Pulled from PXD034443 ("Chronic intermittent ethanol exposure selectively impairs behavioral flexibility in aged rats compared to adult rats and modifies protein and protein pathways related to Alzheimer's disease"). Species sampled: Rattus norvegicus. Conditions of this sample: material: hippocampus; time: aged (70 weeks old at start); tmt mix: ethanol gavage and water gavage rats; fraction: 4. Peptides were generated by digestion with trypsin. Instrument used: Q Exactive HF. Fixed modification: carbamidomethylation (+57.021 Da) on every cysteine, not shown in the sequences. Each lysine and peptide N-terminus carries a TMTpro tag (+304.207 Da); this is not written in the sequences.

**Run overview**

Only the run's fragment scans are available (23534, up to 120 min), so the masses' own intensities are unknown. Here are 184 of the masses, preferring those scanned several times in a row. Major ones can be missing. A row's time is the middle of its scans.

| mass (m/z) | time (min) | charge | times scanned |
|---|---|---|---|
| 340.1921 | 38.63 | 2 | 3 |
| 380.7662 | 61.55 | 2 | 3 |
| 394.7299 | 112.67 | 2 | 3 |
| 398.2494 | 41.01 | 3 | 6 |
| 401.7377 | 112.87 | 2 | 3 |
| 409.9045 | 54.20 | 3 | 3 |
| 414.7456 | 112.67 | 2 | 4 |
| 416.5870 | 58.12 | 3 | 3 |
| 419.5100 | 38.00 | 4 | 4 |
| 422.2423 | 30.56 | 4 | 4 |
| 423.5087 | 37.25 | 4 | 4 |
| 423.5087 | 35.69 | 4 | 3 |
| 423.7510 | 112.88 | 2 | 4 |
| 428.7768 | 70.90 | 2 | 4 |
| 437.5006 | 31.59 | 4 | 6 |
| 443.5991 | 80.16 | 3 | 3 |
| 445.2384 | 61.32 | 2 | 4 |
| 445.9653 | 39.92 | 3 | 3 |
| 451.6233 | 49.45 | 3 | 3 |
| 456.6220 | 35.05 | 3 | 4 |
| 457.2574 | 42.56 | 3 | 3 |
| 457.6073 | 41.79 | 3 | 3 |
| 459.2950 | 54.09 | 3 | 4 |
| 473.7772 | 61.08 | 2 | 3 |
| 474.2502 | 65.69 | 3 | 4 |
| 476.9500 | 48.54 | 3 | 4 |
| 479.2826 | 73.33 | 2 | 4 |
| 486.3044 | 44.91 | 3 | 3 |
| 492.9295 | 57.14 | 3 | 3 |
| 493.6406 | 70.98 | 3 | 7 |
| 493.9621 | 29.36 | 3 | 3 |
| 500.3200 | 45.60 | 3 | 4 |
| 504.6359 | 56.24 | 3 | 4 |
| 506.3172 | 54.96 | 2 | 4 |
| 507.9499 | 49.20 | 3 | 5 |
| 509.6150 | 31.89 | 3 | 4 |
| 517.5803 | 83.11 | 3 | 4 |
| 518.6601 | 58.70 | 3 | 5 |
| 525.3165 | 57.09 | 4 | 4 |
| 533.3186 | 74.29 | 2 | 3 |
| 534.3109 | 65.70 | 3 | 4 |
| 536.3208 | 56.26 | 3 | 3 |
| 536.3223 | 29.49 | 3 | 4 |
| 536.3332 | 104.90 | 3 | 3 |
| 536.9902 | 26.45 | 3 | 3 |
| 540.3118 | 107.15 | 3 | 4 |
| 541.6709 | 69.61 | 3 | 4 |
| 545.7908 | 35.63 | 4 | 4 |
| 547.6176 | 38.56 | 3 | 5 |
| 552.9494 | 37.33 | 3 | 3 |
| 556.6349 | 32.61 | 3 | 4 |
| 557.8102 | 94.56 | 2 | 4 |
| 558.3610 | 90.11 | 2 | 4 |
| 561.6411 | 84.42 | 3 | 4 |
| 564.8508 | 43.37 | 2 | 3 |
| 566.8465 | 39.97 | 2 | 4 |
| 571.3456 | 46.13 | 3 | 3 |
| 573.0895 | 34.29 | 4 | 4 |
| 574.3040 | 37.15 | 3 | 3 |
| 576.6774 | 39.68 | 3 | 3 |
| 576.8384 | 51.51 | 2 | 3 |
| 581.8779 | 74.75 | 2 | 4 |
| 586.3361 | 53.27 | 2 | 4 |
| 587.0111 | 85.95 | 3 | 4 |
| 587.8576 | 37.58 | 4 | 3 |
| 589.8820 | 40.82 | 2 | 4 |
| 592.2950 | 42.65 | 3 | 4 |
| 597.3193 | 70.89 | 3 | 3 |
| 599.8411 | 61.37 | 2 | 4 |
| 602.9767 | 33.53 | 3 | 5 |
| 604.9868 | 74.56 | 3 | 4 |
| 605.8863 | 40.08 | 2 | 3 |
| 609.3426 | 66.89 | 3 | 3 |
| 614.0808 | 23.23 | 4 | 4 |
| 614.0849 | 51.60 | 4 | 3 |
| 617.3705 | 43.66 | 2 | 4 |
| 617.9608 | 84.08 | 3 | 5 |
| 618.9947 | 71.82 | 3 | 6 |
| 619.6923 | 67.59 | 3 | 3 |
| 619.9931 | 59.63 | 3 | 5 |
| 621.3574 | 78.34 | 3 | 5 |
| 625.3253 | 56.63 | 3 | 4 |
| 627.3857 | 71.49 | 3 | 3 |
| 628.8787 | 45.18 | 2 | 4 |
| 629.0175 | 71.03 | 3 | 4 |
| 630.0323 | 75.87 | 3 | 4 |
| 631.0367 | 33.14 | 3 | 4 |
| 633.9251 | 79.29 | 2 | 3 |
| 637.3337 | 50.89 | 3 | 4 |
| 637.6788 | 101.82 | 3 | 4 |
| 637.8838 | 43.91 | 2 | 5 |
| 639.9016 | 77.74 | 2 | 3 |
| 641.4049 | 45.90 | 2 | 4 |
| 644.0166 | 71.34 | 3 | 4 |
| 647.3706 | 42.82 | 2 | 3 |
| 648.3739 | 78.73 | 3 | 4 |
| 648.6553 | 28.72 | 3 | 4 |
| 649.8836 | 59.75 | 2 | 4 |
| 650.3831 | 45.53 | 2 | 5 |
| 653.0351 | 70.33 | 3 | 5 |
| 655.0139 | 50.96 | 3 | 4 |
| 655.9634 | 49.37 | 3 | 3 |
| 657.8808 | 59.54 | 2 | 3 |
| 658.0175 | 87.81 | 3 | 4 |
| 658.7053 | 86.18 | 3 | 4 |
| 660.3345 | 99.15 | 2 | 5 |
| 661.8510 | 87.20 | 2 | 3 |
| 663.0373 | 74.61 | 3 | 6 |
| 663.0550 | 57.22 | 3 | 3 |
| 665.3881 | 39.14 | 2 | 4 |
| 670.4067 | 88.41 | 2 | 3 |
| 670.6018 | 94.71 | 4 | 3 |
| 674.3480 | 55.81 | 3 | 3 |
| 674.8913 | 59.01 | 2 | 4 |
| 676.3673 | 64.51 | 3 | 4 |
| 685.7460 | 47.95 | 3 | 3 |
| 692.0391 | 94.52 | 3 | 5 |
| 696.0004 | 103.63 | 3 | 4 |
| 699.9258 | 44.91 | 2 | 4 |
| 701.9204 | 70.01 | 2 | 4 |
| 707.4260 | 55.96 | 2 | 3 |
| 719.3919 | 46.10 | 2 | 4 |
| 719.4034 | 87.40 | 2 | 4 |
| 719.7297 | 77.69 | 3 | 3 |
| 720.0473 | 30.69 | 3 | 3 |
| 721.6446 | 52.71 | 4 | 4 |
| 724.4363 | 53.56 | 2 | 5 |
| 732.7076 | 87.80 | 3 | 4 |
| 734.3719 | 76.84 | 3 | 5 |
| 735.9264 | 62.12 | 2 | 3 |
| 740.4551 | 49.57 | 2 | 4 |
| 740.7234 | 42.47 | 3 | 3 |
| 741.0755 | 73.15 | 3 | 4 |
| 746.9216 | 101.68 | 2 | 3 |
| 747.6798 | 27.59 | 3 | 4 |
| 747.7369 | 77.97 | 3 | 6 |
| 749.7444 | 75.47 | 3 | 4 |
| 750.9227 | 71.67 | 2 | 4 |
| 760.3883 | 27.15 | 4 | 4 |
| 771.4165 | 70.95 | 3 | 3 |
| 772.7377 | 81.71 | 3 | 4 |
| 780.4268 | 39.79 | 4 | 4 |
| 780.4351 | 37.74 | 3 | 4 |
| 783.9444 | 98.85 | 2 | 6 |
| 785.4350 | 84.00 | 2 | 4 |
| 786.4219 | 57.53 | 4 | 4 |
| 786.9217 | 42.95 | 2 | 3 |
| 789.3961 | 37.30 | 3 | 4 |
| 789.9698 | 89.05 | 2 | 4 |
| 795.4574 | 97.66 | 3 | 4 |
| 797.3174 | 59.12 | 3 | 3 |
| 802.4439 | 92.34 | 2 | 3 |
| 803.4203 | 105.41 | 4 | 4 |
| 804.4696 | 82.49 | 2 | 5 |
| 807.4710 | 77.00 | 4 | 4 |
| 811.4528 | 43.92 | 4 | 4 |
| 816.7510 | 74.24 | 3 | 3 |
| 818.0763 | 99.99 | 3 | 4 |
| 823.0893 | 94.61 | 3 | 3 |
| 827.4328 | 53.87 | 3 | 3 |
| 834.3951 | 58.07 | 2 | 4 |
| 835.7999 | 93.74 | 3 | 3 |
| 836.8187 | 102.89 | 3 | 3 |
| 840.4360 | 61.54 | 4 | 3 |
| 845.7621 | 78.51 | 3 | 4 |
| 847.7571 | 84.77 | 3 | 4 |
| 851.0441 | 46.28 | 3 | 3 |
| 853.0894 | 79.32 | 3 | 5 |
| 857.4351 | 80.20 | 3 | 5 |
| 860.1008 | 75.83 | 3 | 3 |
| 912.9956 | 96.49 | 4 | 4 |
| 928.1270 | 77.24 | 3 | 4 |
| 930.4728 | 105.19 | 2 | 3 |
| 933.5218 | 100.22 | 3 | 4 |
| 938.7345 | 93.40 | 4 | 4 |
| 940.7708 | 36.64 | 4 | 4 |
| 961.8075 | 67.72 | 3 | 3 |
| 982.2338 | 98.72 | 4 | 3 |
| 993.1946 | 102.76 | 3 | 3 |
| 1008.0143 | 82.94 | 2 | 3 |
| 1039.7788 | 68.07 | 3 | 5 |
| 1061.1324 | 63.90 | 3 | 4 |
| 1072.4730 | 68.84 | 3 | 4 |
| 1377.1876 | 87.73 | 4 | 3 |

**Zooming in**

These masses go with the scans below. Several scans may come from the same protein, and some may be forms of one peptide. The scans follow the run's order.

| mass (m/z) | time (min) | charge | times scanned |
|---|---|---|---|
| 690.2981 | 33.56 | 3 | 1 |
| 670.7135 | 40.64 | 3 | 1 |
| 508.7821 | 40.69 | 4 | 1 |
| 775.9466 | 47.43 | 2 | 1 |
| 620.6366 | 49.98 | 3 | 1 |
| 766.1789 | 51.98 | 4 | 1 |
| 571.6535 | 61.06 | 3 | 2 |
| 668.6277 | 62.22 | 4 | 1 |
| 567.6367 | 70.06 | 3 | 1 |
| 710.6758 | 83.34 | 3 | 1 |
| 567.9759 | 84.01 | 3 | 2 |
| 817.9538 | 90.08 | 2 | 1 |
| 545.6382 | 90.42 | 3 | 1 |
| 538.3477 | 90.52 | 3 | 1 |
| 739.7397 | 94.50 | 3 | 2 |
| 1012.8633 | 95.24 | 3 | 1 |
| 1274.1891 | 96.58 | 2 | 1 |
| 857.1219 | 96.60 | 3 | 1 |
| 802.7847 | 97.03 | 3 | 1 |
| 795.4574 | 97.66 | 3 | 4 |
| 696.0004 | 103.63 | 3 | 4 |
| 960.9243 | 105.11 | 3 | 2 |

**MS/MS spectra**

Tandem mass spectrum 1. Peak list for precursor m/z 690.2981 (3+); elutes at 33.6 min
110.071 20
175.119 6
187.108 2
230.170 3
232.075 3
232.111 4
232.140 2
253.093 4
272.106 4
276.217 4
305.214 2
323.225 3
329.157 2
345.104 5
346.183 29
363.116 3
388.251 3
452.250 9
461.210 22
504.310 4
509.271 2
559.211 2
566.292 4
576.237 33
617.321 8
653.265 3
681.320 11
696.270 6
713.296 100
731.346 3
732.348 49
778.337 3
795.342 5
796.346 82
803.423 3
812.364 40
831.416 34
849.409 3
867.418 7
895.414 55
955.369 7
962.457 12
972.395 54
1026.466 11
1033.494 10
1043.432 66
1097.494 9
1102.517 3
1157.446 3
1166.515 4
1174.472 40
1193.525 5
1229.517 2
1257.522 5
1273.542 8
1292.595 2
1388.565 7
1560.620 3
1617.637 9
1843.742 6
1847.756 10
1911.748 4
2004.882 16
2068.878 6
Peptide matches:
#1 M[Oxidation]GGDDVMACVHDDNGR (very high, 99%)
Protein: DOMON domain-containing protein FRRS1L (Frrs1l, D3ZE85)
Assigned peaks: 110.071 imm H, 175.119 y1, 232.075 AC internal, 232.140 y2, 253.093 HD internal, 305.214 cleaved tag, 329.157 y3-NH3, 345.104 DDN internal, 346.183 y3, 363.116 MAC internal, 452.250 b1, 461.210 y4, 509.271 b2, 559.211 y5-NH3, 566.292 b3, 576.237 y5, 617.321 b4-CH4SO, 681.320 b4, 696.270 y6-NH3, 713.296 y6, 732.348 b5-CH4SO, 778.337 b5-H2O, 795.342 y7-NH3, 796.346 b5, 812.364 y7, 831.416 b6-CH4SO, 867.418 a6, 895.414 b6, 955.369 y8-NH3, 962.457 b7-CH4SO, 972.395 y8, 1033.494 b8-CH4SO, 1043.432 y9, 1097.494 b8, 1157.446 y10-NH3, 1174.472 y10, 1193.525 b9-CH4SO, 1257.522 b9, 1273.542 y11, 1292.595 b10-CH4SO, 1388.565 y12, 1560.620 y14, 1617.637 y15, 2068.878 precursor

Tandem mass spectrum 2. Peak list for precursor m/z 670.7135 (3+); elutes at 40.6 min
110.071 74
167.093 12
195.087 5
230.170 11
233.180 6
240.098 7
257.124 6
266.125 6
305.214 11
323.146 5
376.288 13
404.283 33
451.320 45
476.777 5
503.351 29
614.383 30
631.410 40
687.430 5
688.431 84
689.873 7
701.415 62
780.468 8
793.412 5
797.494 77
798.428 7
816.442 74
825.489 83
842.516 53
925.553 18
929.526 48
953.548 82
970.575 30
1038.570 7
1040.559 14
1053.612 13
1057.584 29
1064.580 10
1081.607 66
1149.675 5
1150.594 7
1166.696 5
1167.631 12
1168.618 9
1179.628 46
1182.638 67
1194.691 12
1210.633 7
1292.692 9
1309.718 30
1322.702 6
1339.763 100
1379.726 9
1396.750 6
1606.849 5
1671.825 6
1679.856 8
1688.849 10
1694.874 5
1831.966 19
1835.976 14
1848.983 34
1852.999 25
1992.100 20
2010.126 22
Peptide matches:
#1 VVQGHQQLDSYK (very high, 99%)
Protein: Ubiquitin-like modifier-activating enzyme 1 (Uba1, Q5U300)
Assigned peaks: 110.071 imm H, 167.093 GH-CO internal, 195.087 GH internal, 257.124 QQ internal, 266.125 HQ internal, 305.214 cleaved tag, 323.146 QGH internal, 376.288 a1, 404.283 b1, 451.320 y1, 503.351 b2, 614.383 y2, 631.410 b3, 688.431 b4, 689.873 b10-H2O^2+, 701.415 y3, 797.494 a5, 798.428 y4-H2O, 816.442 y4, 825.489 b5, 925.553 a6, 929.526 y5, 953.548 b6, 1040.559 y6-NH3, 1053.612 a7, 1057.584 y6, 1064.580 b7-NH3, 1081.607 b7, 1166.696 a8, 1167.631 y7-H2O, 1168.618 y7-NH3, 1194.691 b8, 1292.692 b9-NH3, 1309.718 b9, 1322.702 y8, 1379.726 y9, 1396.750 b10, 1606.849 y11, 2010.126 precursor

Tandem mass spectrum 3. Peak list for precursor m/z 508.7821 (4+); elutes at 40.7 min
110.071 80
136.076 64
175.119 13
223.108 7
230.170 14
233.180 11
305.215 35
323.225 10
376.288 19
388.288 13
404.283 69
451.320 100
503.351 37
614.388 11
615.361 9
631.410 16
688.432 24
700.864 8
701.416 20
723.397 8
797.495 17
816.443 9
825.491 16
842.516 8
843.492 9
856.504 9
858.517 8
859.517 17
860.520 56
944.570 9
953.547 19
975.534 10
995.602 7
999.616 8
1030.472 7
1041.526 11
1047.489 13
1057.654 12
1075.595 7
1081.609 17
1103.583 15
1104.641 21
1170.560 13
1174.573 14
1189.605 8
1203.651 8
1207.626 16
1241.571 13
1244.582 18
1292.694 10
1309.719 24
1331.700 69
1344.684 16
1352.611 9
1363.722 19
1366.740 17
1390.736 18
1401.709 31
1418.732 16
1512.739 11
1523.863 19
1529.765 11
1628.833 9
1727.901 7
Relative to scan 2, this peptide measures about 21.98 Da heavier. Recurring here: that scan's b3, b4, b5, b6, b7, y1, y2 and y3. Moved by the same mass: that scan's b9 to 1331.700, b10 to 1418.732, y8 to 1344.684, y9 to 1401.709, y11 to 1628.833.
Peptide matches:
#1 VVQGHQQLDSYK plus a sodium ion in place of a proton (+21.982 Da), site not determined (high, 90%)
Protein: Ubiquitin-like modifier-activating enzyme 1 (Uba1, Q5U300)
Assigned peaks: 110.071 imm H, 136.076 imm Y, 305.215 cleaved tag, 376.288 a1, 404.283 b1, 451.320 y1, 503.351 b2, 614.388 y2, 631.410 b3, 688.432 b4, 700.864 b10-H2O^2+, 701.416 y3, 797.495 a5, 825.491 b5, 953.547 b6, 1081.609 b7, 1189.605 y7-H2O, 1207.626 y7, 1331.700 b9, 1344.684 y8, 1390.736 a10, 1401.709 y9, 1418.732 b10, 1512.739 y10-NH3, 1529.765 y10, 1628.833 y11

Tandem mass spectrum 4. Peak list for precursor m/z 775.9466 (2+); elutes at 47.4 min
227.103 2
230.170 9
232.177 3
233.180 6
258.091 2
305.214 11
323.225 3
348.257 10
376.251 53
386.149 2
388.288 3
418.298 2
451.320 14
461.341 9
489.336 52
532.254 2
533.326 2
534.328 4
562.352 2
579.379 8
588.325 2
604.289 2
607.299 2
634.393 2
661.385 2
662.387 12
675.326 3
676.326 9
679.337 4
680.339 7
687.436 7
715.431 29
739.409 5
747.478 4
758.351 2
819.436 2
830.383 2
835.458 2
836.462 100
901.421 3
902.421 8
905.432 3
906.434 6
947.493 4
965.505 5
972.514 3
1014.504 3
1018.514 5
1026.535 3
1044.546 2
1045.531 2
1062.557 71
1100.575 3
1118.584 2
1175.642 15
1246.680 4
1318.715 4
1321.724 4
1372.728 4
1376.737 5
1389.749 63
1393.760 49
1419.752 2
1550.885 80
Peptide matches:
#1 ALPEPCQK (very high, 99%)
Protein: NAC alpha domain containing (Nacad, A0ABK0L8A8)
Assigned peaks: 227.103 PE internal, 258.091 PC internal, 305.214 cleaved tag, 348.257 a1, 376.251 b1, 386.149 PCQ internal, 451.320 y1, 461.341 a2, 489.336 b2, 562.352 y2-NH3, 579.379 y2, 588.325 y7^2+, 687.436 a4, 715.431 b4, 739.409 y3, 819.436 y4-NH3, 836.462 y4, 947.493 y5-H2O, 965.505 y5, 972.514 b6, 1044.546 y6-H2O, 1045.531 y6-NH3, 1062.557 y6, 1100.575 b7, 1175.642 y7, 1550.885 precursor

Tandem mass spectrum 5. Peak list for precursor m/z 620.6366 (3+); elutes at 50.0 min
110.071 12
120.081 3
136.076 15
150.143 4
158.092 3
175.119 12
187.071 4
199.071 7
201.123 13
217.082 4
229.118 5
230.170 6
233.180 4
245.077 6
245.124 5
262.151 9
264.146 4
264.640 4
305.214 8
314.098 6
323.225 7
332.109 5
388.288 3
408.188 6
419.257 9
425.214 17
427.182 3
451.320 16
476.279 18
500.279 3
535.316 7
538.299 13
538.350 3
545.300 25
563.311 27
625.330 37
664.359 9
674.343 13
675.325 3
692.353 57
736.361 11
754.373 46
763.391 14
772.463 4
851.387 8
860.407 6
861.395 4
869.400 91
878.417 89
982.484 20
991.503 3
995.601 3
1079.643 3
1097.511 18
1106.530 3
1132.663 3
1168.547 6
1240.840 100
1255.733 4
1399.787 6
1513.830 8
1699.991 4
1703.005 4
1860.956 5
Peptide matches:
#1 NGSEADIDESLYSR (very high, 99%)
Protein: Ubiquitin-like modifier-activating enzyme 1 (Uba1, Q5U300)
Assigned peaks: 136.076 imm Y, 158.092 y1-NH3, 175.119 y1, 187.071 AD internal, 199.071 SE-H2O internal, 201.123 SL internal, 217.082 SE internal, 229.118 DI internal, 245.077 DE internal, 245.124 y2-NH3, 262.151 y2, 305.214 cleaved tag, 314.098 DES-H2O internal, 332.109 DES internal, 408.188 y3-NH3, 419.257 b1, 425.214 y3, 476.279 b2, 535.316 a3, 538.299 y4, 545.300 b3-H2O, 563.311 b3, 625.330 y5, 664.359 a4, 674.343 b4-H2O, 675.325 b4-NH3, 692.353 b4, 736.361 y6-H2O, 754.373 y6, 763.391 b5, 851.387 y7-H2O, 860.407 b6-H2O, 861.395 b6-NH3, 869.400 y7, 878.417 b6, 982.484 y8, 991.503 b7, 1097.511 y9, 1106.530 b8, 1168.547 y10

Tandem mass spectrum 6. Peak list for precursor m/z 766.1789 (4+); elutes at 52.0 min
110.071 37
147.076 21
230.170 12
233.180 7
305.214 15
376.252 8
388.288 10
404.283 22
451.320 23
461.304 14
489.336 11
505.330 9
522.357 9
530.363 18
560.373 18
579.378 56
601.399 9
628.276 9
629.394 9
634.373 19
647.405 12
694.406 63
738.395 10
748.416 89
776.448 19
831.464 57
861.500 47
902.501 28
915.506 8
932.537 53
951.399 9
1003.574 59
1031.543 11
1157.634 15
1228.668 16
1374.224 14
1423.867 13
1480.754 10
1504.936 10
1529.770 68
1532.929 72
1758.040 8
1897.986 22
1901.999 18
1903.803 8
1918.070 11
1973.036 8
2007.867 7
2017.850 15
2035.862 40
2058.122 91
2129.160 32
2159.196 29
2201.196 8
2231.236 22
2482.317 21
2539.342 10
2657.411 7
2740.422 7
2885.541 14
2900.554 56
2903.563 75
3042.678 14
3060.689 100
Peptide matches:
#1 VTENLAAPKPGACLEAHDGAK (very high, 99%)
Protein: NAC alpha domain containing (Nacad, A0ABK0L8A8)
Assigned peaks: 110.071 imm H, 305.214 cleaved tag, 404.283 b1, 451.320 y1, 505.330 b2, 522.357 y2, 530.363 PK internal, 579.378 y3, 601.399 APK internal, 628.276 PGACLE internal, 634.373 b3, 694.406 y4, 748.416 b4, 831.464 y5, 861.500 b5, 902.501 y6, 915.506 b6-NH3, 932.537 b6, 1003.574 b7, 1031.543 y7, 1504.936 a9, 1529.770 y12, 1532.929 b9, 1758.040 b12, 1918.070 b13, 2201.196 y16, 2231.236 b16, 2539.342 y19-H2O

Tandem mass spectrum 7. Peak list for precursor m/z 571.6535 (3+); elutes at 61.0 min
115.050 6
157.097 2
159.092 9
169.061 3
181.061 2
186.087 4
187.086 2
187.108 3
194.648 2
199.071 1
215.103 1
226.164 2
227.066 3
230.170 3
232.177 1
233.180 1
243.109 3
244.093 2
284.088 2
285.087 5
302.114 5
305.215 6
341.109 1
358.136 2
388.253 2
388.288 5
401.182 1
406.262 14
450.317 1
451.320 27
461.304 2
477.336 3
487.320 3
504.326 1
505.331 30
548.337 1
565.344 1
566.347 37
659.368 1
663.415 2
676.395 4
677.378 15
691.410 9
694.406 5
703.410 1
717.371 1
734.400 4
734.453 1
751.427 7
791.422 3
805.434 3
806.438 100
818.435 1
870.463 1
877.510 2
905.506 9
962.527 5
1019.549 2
Peptide matches:
#1 TVWDVGGQDK (very high, 99%)
Protein: ADP-ribosylation factor 1 (Arf1, P84079) (or a close relative)
Assigned peaks: 115.050 GG internal, 157.097 VG internal, 159.092 imm W, 186.087 GQ internal, 187.108 DV-CO internal, 215.103 DV internal, 226.164 y1^2+, 243.109 GGQ internal, 244.093 QD internal, 302.114 WD internal, 305.215 cleaved tag, 358.136 GGQD internal, 401.182 VWD internal, 406.262 b1, 451.320 y1, 477.336 a2, 487.320 b2-H2O, 505.331 b2, 548.337 y2-H2O, 566.347 y2, 663.415 a3, 676.395 y3-H2O, 677.378 y3-NH3, 691.410 b3, 694.406 y3, 734.400 y4-NH3, 751.427 y4, 791.422 y5-NH3, 806.438 b4, 877.510 a5, 905.506 b5, 962.527 b6, 1019.549 b7

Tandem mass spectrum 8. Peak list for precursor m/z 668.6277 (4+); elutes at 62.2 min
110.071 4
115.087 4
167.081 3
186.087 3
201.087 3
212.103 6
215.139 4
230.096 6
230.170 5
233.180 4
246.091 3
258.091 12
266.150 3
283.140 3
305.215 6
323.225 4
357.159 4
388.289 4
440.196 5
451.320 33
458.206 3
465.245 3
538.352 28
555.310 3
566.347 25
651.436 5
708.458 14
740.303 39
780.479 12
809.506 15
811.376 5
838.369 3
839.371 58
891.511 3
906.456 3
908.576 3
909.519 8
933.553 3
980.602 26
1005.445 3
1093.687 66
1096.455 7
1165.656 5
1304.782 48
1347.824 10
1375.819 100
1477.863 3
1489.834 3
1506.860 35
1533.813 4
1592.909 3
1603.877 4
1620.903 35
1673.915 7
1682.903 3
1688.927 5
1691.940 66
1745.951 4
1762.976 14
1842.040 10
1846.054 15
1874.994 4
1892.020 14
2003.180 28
Peptide matches:
#1 KQDLPNAMNAAEITDK (very high, 99%)
Protein: ADP-ribosylation factor 1 (Arf1, P84079) (or a close relative)
Assigned peaks: 186.087 NA internal, 201.087 AE internal, 212.103 PN internal, 215.139 IT internal, 246.091 MN internal, 283.140 PNA internal, 305.215 cleaved tag, 451.320 y1, 566.347 y2, 780.479 y4, 891.511 y5-H2O, 909.519 y5, 980.602 b3, 1093.687 b4, 1304.782 b6, 1347.824 a7, 1375.819 b7, 1489.834 b8-NH3, 1506.860 b8, 1592.909 a9, 1603.877 b9-NH3, 1620.903 b9, 1673.915 b10-H2O, 1691.940 b10, 1745.951 b11-NH3, 1762.976 b11, 1874.994 b12-NH3, 1892.020 b12

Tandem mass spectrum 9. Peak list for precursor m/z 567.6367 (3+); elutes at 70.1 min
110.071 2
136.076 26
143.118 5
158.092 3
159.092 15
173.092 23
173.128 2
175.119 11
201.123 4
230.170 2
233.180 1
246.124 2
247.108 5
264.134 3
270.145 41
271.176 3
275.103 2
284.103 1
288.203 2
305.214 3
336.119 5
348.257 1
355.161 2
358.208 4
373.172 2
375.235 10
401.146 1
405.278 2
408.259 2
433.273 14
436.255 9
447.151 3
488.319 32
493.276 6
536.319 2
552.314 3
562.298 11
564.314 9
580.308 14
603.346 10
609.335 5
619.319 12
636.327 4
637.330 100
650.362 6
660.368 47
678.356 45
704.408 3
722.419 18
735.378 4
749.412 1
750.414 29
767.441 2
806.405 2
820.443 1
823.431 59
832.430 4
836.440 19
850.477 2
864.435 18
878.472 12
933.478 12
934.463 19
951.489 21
Peptide matches:
#1 MGSGIQYGDISLR (very high, 99%)
Protein: Ras-related protein Rab-4B (Rab4b, P51146)
Assigned peaks: 136.076 imm Y, 158.092 y1-NH3, 173.128 IS-CO internal, 175.119 y1, 201.123 IS internal, 271.176 y2-NH3, 288.203 y2, 305.214 cleaved tag, 336.119 YGD internal, 358.208 y3-NH3, 373.172 GDIS internal, 375.235 y3, 408.259 a1, 436.255 b1, 488.319 y4, 493.276 b2, 552.314 a3, 562.298 b3-H2O, 580.308 b3, 603.346 y5, 609.335 a4, 619.319 b4-H2O, 637.330 b4, 660.368 y6, 722.419 a5, 750.414 b5, 806.405 y7-NH3, 823.431 y7, 850.477 a6, 878.472 b6, 933.478 y8-H2O, 934.463 y8-NH3, 951.489 y8

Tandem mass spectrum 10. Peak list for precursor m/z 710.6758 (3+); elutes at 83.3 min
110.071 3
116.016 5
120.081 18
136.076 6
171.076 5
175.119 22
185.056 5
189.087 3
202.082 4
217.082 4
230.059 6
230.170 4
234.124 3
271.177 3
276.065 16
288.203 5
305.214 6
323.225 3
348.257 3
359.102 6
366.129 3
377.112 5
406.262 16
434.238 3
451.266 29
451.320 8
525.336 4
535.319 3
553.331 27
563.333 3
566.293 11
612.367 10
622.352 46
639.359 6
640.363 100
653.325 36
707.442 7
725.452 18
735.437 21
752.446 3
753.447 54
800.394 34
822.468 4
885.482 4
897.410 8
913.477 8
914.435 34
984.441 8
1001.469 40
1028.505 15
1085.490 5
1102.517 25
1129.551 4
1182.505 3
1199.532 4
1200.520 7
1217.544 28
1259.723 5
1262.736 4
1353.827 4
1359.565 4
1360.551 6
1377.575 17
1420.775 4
Peptide matches:
#1 TFSICDTSNFSDYIR (very high, 99%)
Protein: Ubiquitin-like modifier-activating enzyme 1 (Uba1, Q5U300)
Assigned peaks: 120.081 imm F, 136.076 imm Y, 171.076 TS-H2O internal, 175.119 y1, 189.087 TS internal, 202.082 SN internal, 217.082 DT internal, 271.177 y2-NH3, 276.065 CD internal, 288.203 y2, 305.214 cleaved tag, 359.102 CDT-H2O internal, 366.129 SDY internal, 377.112 CDT internal, 406.262 b1, 434.238 y3-NH3, 451.266 y3, 525.336 a2, 535.319 b2-H2O, 553.331 b2, 566.293 y4, 612.367 a3, 622.352 b3-H2O, 640.363 b3, 653.325 y5, 725.452 a4, 735.437 b4-H2O, 753.447 b4, 800.394 y6, 885.482 a5, 897.410 y7-NH3, 913.477 b5, 914.435 y7, 984.441 y8-NH3, 1001.469 y8, 1028.505 b6, 1085.490 y9-NH3, 1102.517 y9, 1129.551 b7, 1199.532 y10-H2O, 1200.520 y10-NH3, 1217.544 y10, 1359.565 y11-H2O, 1360.551 y11-NH3, 1377.575 y11

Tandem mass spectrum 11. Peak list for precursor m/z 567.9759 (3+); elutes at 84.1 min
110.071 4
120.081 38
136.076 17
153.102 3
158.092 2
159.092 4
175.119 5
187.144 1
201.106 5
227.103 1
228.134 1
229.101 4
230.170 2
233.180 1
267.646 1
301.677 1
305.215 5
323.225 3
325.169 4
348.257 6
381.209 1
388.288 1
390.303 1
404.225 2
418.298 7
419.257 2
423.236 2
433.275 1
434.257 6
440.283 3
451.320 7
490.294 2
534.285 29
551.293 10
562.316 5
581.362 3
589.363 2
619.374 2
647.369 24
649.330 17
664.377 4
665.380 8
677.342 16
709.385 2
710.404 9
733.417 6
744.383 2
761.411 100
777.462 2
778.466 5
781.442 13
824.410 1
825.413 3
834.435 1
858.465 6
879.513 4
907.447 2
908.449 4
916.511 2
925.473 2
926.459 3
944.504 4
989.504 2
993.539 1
Peptide matches:
#1 EQDFTLIFQTR (very high, 99%)
Protein: Ubiquitin carboxyl-terminal hydrolase 19 (Usp19, Q6J1Y9)
Assigned peaks: 120.081 imm F, 158.092 y1-NH3, 175.119 y1, 305.215 cleaved tag, 404.225 y3, 434.257 b1, 551.293 y4, 562.316 b2, 664.377 y5, 677.342 b3, 777.462 y6, 824.410 b4, 907.447 b5-H2O

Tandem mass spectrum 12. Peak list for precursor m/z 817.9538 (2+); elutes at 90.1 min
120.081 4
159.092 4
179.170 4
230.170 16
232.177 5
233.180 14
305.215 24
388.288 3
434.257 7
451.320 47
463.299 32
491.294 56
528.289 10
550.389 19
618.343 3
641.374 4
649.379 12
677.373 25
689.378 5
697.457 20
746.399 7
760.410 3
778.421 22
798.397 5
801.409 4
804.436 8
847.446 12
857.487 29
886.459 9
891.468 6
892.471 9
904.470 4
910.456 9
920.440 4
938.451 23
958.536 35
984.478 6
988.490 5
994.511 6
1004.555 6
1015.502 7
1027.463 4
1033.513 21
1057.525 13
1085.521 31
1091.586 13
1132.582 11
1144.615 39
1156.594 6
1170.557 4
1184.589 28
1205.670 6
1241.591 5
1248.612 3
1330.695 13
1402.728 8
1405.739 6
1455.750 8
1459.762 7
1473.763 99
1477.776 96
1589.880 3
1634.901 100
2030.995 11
Peptide matches:
#1 WWTCFVK (very high, 99%)
Protein: Actin-related protein 2/3 complex subunit 3 (Arpc3, A0A9K3Y7C4)
Assigned peaks: 120.081 imm F, 159.092 imm W, 305.215 cleaved tag, 451.320 y1, 463.299 a1, 491.294 b1, 550.389 y2, 649.379 a2, 677.373 b2, 697.457 y3, 760.410 b3-H2O, 778.421 b3, 857.487 y4, 910.456 a4, 920.440 b4-H2O, 938.451 b4, 958.536 y5, 1057.525 a5, 1085.521 b5, 1144.615 y6, 1156.594 a6, 1184.589 b6, 1634.901 precursor

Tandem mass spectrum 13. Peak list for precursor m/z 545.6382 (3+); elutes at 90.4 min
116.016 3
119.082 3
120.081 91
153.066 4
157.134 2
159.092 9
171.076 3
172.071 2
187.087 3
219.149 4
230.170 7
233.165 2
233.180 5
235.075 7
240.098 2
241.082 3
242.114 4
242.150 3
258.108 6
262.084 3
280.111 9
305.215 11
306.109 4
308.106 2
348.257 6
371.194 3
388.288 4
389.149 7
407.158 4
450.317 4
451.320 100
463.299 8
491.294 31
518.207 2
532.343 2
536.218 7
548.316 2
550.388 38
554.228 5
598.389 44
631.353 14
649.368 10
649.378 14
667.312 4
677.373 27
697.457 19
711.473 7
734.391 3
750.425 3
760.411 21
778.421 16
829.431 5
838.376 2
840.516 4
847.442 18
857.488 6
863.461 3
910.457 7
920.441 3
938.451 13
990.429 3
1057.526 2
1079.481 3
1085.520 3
Same neutral mass as scan 12, at another charge and at about the same time. The peaks in common include that scan's b2, b3, b4, b5, y1, y2, y3 and y4.
Peptide matches:
#1 WWTCFVK (very high, 99%)
Protein: Actin-related protein 2/3 complex subunit 3 (Arpc3, A0A9K3Y7C4)
Assigned peaks: 120.081 imm F, 159.092 imm W, 262.084 TC internal, 280.111 CF-CO internal, 305.215 cleaved tag, 308.106 CF internal, 451.320 y1, 463.299 a1, 491.294 b1, 550.388 y2, 649.378 a2, 677.373 b2, 697.457 y3, 750.425 a3, 760.411 b3-H2O, 778.421 b3, 857.488 y4, 910.457 a4, 920.441 b4-H2O, 938.451 b4, 1057.526 a5, 1085.520 b5

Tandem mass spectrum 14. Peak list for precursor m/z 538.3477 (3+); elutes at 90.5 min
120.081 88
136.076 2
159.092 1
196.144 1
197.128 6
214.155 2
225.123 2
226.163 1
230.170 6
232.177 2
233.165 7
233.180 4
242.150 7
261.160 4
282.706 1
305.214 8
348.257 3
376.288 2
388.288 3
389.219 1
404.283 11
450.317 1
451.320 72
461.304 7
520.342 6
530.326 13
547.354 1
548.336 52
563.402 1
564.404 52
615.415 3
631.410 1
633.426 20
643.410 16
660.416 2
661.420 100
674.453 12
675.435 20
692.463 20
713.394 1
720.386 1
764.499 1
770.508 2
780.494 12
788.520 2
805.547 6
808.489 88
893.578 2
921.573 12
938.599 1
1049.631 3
Peptide matches:
#1 VGSIFLQLK (very high, 99%)
Protein: COMM domain containing 7 (Commd7, A0ABK0LV51)
Assigned peaks: 120.081 imm F, 214.155 LQ-CO internal, 226.163 y1^2+, 233.165 IF-CO internal, 242.150 LQ internal, 261.160 IF internal, 282.706 y2^2+, 305.214 cleaved tag, 376.288 a1, 389.219 FLQ internal, 404.283 b1, 451.320 y1, 461.304 b2, 520.342 a3, 530.326 b3-H2O, 548.336 b3, 564.404 y2, 633.426 a4, 643.410 b4-H2O, 661.420 b4, 674.453 y3-H2O, 675.435 y3-NH3, 692.463 y3, 780.494 a5, 788.520 y4-NH3, 805.547 y4, 808.489 b5, 893.578 a6, 921.573 b6, 1049.631 b7

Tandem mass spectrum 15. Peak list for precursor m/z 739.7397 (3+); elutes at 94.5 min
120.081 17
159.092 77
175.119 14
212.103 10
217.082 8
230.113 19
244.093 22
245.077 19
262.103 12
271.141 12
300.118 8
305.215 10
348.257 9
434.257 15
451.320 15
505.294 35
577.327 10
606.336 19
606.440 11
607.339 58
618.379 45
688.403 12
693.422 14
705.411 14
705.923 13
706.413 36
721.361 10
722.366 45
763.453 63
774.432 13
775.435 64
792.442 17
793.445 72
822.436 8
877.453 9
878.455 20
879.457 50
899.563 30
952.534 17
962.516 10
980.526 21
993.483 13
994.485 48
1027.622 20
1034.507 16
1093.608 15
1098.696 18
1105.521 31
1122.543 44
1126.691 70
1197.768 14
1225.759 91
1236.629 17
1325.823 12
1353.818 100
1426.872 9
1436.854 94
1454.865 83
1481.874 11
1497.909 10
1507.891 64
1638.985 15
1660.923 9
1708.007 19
Peptide matches: no peptide assigned

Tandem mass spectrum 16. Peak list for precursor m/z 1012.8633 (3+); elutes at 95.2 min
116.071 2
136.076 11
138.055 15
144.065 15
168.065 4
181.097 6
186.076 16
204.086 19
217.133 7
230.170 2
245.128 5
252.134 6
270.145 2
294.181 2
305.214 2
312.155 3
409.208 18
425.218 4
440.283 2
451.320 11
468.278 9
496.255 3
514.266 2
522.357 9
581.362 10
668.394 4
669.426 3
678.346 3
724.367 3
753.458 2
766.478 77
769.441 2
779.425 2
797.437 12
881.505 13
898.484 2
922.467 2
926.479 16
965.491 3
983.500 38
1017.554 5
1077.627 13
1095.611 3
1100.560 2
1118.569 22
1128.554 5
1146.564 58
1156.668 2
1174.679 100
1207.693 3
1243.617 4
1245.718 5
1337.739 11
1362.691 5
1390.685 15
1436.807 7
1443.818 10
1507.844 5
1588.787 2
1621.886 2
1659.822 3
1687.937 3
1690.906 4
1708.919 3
Peptide matches: unassigned

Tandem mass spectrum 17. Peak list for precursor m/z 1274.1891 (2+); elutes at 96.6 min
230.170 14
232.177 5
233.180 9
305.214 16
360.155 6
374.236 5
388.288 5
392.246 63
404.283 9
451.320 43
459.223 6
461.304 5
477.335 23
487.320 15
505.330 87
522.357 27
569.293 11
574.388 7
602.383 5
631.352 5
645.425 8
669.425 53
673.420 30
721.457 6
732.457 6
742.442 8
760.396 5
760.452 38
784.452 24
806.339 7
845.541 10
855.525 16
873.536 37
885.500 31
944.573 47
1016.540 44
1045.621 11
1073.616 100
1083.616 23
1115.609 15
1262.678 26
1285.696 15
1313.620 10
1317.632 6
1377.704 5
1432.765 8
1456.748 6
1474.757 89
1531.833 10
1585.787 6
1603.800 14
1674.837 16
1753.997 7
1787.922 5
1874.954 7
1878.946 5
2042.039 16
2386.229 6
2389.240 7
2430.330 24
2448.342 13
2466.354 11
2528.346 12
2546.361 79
Peptide matches:
#1 SLPASLAEPDFVMTDFAK (very high, 99%)
Protein: Ubiquitin-like modifier-activating enzyme 1 (Uba1, Q5U300)
Assigned peaks: 305.214 cleaved tag, 360.155 PDF internal, 392.246 b1, 451.320 y1, 459.223 PDFV internal, 477.335 a2, 487.320 b2-H2O, 505.330 b2, 522.357 y2, 569.293 PASLAE internal, 574.388 a3, 602.383 b3, 645.425 a4, 669.425 y3, 673.420 b4, 732.457 a5, 742.442 b5-H2O, 760.452 b5, 784.452 y4, 845.541 a6, 855.525 b6-H2O, 873.536 b6, 885.500 y5, 944.573 b7, 1016.540 y6, 1045.621 a8, 1073.616 b8, 1115.609 y7, 1262.678 y8, 1285.696 b10, 1377.704 y9, 1432.765 b11, 1456.748 y10-H2O, 1474.757 y10, 1531.833 b12, 1585.787 y11-H2O, 1603.800 y11, 1674.837 y12, 1787.922 y13, 1874.954 y14, 1878.946 b15

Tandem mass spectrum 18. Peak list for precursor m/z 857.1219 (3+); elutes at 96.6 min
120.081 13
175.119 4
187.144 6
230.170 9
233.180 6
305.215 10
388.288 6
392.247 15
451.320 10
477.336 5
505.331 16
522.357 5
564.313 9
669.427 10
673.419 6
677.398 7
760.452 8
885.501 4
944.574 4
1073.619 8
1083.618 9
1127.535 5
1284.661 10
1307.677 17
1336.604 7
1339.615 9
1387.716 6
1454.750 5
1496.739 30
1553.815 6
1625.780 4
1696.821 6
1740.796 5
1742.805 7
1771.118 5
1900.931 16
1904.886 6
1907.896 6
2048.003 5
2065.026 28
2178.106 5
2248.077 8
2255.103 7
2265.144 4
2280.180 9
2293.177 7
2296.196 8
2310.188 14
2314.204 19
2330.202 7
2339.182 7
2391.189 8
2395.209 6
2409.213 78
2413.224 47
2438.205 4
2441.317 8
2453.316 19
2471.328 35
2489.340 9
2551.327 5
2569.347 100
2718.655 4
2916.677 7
Compared with scan 17, the neutral mass is about 21.98 Da heavier. The peaks in common include that scan's b4, b5, b7, b8, y1, y2, y3 and y5. Shifted by that mass: scan 17's b10 to 1307.677, b11 to 1454.750, b12 to 1553.815, b15 to 1900.931, y10 to 1496.739.
Peptide matches:
#1 SLPASLAEPDFVMTDFAK, carrying a sodium ion in place of a proton (+21.982 Da) at an undetermined site (high, 90%)
Protein: Ubiquitin-like modifier-activating enzyme 1 (Uba1, Q5U300)
Assigned peaks: 120.081 imm F, 305.215 cleaved tag, 392.247 b1, 451.320 y1, 477.336 a2, 505.331 b2, 522.357 y2, 669.427 y3, 673.419 b4, 760.452 b5, 885.501 y5, 944.574 b7, 1073.619 b8, 1307.677 b10, 1454.750 b11, 1496.739 y10, 1553.815 b12, 1625.780 y11, 1696.821 y12, 1900.931 b15, 2048.003 b16, 2065.026 y16, 2178.106 y17, 2569.347 precursor

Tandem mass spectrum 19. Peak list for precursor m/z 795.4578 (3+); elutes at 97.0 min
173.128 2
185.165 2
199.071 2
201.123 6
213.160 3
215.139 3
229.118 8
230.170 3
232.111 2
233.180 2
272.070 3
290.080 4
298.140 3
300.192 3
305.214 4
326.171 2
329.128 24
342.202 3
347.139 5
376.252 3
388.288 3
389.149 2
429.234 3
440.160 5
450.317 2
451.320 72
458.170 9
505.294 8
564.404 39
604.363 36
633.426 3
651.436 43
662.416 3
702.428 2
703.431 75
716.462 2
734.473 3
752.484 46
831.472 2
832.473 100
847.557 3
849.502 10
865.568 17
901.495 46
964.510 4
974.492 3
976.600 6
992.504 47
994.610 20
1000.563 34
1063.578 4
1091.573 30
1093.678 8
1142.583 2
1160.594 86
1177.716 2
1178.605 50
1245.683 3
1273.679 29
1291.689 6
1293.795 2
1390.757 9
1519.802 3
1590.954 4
Peptide matches:
#1 AEVVECVSLVELTSLK (very high, 99%)
Protein: Adenine phosphoribosyltransferase (Aprt, P36972)
Assigned peaks: 173.128 SL-CO internal, 185.165 LV-CO internal, 201.123 SL internal, 213.160 LV internal, 215.139 LT internal, 229.118 EV internal, 272.070 EC-H2O internal, 290.080 EC internal, 300.192 VSL internal, 305.214 cleaved tag, 329.128 CVS-H2O internal, 342.202 LVE internal, 347.139 CVS internal, 376.252 b1, 389.149 VEC internal, 429.234 SLVE internal, 451.320 y1, 505.294 b2, 564.404 y2, 604.363 b3, 633.426 y3-H2O, 651.436 y3, 703.431 b4, 734.473 y4-H2O, 752.484 y4, 832.473 b5, 847.557 y5-H2O, 865.568 y5, 964.510 a6, 974.492 b6-H2O, 976.600 y6-H2O, 992.504 b6, 994.610 y6, 1063.578 a7, 1091.573 b7, 1093.678 y7, 1160.594 b8-H2O, 1178.605 b8, 1273.679 b9-H2O, 1291.689 b9, 1293.795 y9, 1390.757 b10, 1519.802 b11

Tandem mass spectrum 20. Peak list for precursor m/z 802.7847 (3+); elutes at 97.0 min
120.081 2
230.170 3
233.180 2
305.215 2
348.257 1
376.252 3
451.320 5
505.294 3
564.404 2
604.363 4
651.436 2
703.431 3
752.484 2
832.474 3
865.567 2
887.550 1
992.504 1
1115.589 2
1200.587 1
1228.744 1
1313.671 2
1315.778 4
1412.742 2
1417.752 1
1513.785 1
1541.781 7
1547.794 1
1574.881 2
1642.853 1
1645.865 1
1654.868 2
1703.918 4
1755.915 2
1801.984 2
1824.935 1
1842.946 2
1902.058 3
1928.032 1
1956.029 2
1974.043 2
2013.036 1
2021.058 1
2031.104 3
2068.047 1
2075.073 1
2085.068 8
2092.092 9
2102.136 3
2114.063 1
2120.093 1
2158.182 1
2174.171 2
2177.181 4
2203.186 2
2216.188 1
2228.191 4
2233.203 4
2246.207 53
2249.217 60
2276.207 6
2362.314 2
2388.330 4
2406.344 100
Peptide matches: not identified

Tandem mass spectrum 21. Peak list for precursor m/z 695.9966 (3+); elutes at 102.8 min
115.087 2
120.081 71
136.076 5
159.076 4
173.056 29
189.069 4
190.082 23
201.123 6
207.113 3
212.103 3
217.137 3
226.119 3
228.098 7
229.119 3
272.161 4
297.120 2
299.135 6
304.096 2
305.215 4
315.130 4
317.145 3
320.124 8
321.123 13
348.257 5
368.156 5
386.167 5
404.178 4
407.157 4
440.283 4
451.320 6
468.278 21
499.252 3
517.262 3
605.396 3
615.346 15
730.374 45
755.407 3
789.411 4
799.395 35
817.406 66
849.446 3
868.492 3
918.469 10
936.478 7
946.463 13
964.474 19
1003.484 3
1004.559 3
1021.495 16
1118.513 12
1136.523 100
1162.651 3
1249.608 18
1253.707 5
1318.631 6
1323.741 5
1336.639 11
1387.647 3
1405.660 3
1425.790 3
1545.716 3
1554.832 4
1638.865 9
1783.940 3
Peptide matches:
#1 YFDSFGDLSSASAIMGN (very high, 99%)
Protein: Hemoglobin subunit beta-1 (Hbb, P02091) (or a close relative)
Assigned peaks: 120.081 imm F, 136.076 imm Y, 159.076 SA internal, 173.056 y2-NH3, 189.069 MG internal, 190.082 y2, 201.123 LS internal, 229.119 DL internal, 272.161 SAI internal, 304.096 y3-NH3, 305.215 cleaved tag, 317.145 SASA internal, 320.124 FGD internal, 321.123 y3, 407.157 DSFG internal, 440.283 a1, 468.278 b1, 615.346 b2, 730.374 b3, 789.411 a4, 799.395 b4-H2O, 817.406 b4, 936.478 a5, 946.463 b5-H2O, 964.474 b5, 1003.484 b6-H2O, 1021.495 b6, 1118.513 b7-H2O, 1136.523 b7, 1249.608 b8, 1318.631 b9-H2O, 1336.639 b9, 1405.660 b10-H2O

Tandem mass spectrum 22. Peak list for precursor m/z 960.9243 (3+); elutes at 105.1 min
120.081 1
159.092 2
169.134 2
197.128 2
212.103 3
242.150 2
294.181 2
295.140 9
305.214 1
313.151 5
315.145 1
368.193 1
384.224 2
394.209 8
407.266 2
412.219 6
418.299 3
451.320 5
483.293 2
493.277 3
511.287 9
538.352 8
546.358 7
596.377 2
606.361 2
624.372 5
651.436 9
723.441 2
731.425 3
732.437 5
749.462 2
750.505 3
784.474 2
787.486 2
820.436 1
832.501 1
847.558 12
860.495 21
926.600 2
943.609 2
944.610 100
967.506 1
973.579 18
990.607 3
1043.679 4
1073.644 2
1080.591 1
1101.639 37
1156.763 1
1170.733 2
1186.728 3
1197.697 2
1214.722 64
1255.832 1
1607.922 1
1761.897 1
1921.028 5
Peptide matches:
#1 LQWQLQIPGGTVVLVPPVLSK (very high, 99%)
Protein: Immunoglobulin superfamily containing leucine-rich repeat protein 2 (Islr2, M0R4G0)
Assigned peaks: 159.092 imm W, 169.134 VP-CO internal, 197.128 VP internal, 212.103 PGG internal, 242.150 QL internal, 294.181 VPP internal, 305.214 cleaved tag, 313.151 PGGT internal, 315.145 QW internal, 407.266 LVPP internal, 412.219 PGGTV internal, 418.299 b1, 451.320 y1, 483.293 QLQI internal, 511.287 PGGTVV internal, 538.352 y2, 546.358 b2, 651.436 y3, 732.437 b3, 750.505 y4, 832.501 a4, 847.558 y5, 860.495 b4, 926.600 y6-H2O, 944.610 y6, 973.579 b5, 1043.679 y7, 1073.644 a6, 1101.639 b6, 1156.763 y8, 1186.728 a7, 1197.697 b7-NH3, 1214.722 b7, 1255.832 y9, 1607.922 b12-H2O

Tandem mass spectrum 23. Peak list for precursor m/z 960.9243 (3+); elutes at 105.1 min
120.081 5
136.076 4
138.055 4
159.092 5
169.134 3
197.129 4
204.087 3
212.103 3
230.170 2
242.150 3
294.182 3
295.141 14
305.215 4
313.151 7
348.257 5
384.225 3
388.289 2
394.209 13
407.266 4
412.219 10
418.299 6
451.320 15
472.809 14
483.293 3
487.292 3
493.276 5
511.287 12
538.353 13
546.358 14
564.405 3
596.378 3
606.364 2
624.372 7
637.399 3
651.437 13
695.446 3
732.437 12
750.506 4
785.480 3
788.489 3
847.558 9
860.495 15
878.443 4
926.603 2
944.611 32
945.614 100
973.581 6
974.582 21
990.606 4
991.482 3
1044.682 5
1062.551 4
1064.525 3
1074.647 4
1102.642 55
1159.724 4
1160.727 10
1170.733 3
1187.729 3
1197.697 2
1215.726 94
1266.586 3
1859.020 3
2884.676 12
Same precursor as scan 22 and at about the same time. Shared peaks include that scan's b4, b5, y1, y2, y3, y4, y5 and y6.
Peptide matches:
#1 LQWQLQIPGGTVVLVPPVLSK (very high, 99%)
Protein: Immunoglobulin superfamily containing leucine-rich repeat protein 2 (Islr2, M0R4G0)
Assigned peaks: 159.092 imm W, 212.103 PGG internal, 294.182 VPP internal, 305.215 cleaved tag, 313.151 PGGT internal, 407.266 LVPP internal, 412.219 PGGTV internal, 418.299 b1, 451.320 y1, 472.809 y6^2+, 483.293 QLQI internal, 511.287 PGGTVV internal, 538.353 y2, 546.358 b2, 651.437 y3, 732.437 b3, 750.506 y4, 847.558 y5, 860.495 b4, 926.603 y6-H2O, 944.611 y6, 973.581 b5, 1197.697 b7-NH3

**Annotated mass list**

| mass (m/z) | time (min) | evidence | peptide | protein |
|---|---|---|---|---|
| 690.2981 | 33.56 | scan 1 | M[Oxidation]GGDDVMACVHDDNGR | Frrs1l |
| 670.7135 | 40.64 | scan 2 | VVQGHQQLDSYK | Uba1 |
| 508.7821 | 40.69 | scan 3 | VVQGHQQLDSYK plus a sodium ion in place of a proton (+21.982 Da), site not determined | Uba1 |
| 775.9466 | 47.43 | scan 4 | ALPEPCQK | Nacad |
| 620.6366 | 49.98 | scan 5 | NGSEADIDESLYSR | Uba1 |
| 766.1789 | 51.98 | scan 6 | VTENLAAPKPGACLEAHDGAK | Nacad |
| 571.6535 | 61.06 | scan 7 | TVWDVGGQDK | Arf1 (or a close relative) |
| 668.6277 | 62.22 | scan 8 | KQDLPNAMNAAEITDK | Arf1 (or a close relative) |
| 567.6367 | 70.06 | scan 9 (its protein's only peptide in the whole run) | MGSGIQYGDISLR | Rab4b (rests on one peptide) |
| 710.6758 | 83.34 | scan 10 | TFSICDTSNFSDYIR | Uba1 |
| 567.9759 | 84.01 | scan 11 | EQDFTLIFQTR | Usp19 |
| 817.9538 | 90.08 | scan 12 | WWTCFVK | Arpc3 |
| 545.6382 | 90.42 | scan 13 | WWTCFVK | Arpc3 |
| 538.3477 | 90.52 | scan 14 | VGSIFLQLK | Commd7 |
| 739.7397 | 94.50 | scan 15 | unknown | - |
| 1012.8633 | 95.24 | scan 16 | unknown | - |
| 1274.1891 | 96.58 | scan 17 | SLPASLAEPDFVMTDFAK | Uba1 |
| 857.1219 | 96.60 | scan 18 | SLPASLAEPDFVMTDFAK plus a sodium ion in place of a proton (+21.982 Da), site not determined | Uba1 |
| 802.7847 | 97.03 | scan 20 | unknown | - |
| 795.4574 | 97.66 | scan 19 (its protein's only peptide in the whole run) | AEVVECVSLVELTSLK | Aprt (rests on one peptide) |
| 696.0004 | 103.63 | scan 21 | YFDSFGDLSSASAIMGN | Hbb (or a close relative) |
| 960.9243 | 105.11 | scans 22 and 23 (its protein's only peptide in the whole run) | LQWQLQIPGGTVVLVPPVLSK | Islr2 (rests on one peptide) |

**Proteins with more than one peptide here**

- Scans 2, 3, 5, 10, 17 and 18: 4 peptides of Ubiquitin-like modifier-activating enzyme 1 (Uba1, Q5U300). These scans cover residues 44-57, 274-288, 305-322 and 912-923 of its 1058 residues.
- Scans 4 and 6: 2 peptides of NAC alpha domain containing (Nacad, A0ABK0L8A8). These scans cover residues 567-574 and 1160-1180 of its 1670 residues.
- Scans 7 and 8: 2 peptides of ADP-ribosylation factor 1 (Arf1, P84079). These scans cover residues 64-73 and 127-142 of its 181 residues. Each could also come from a close relative.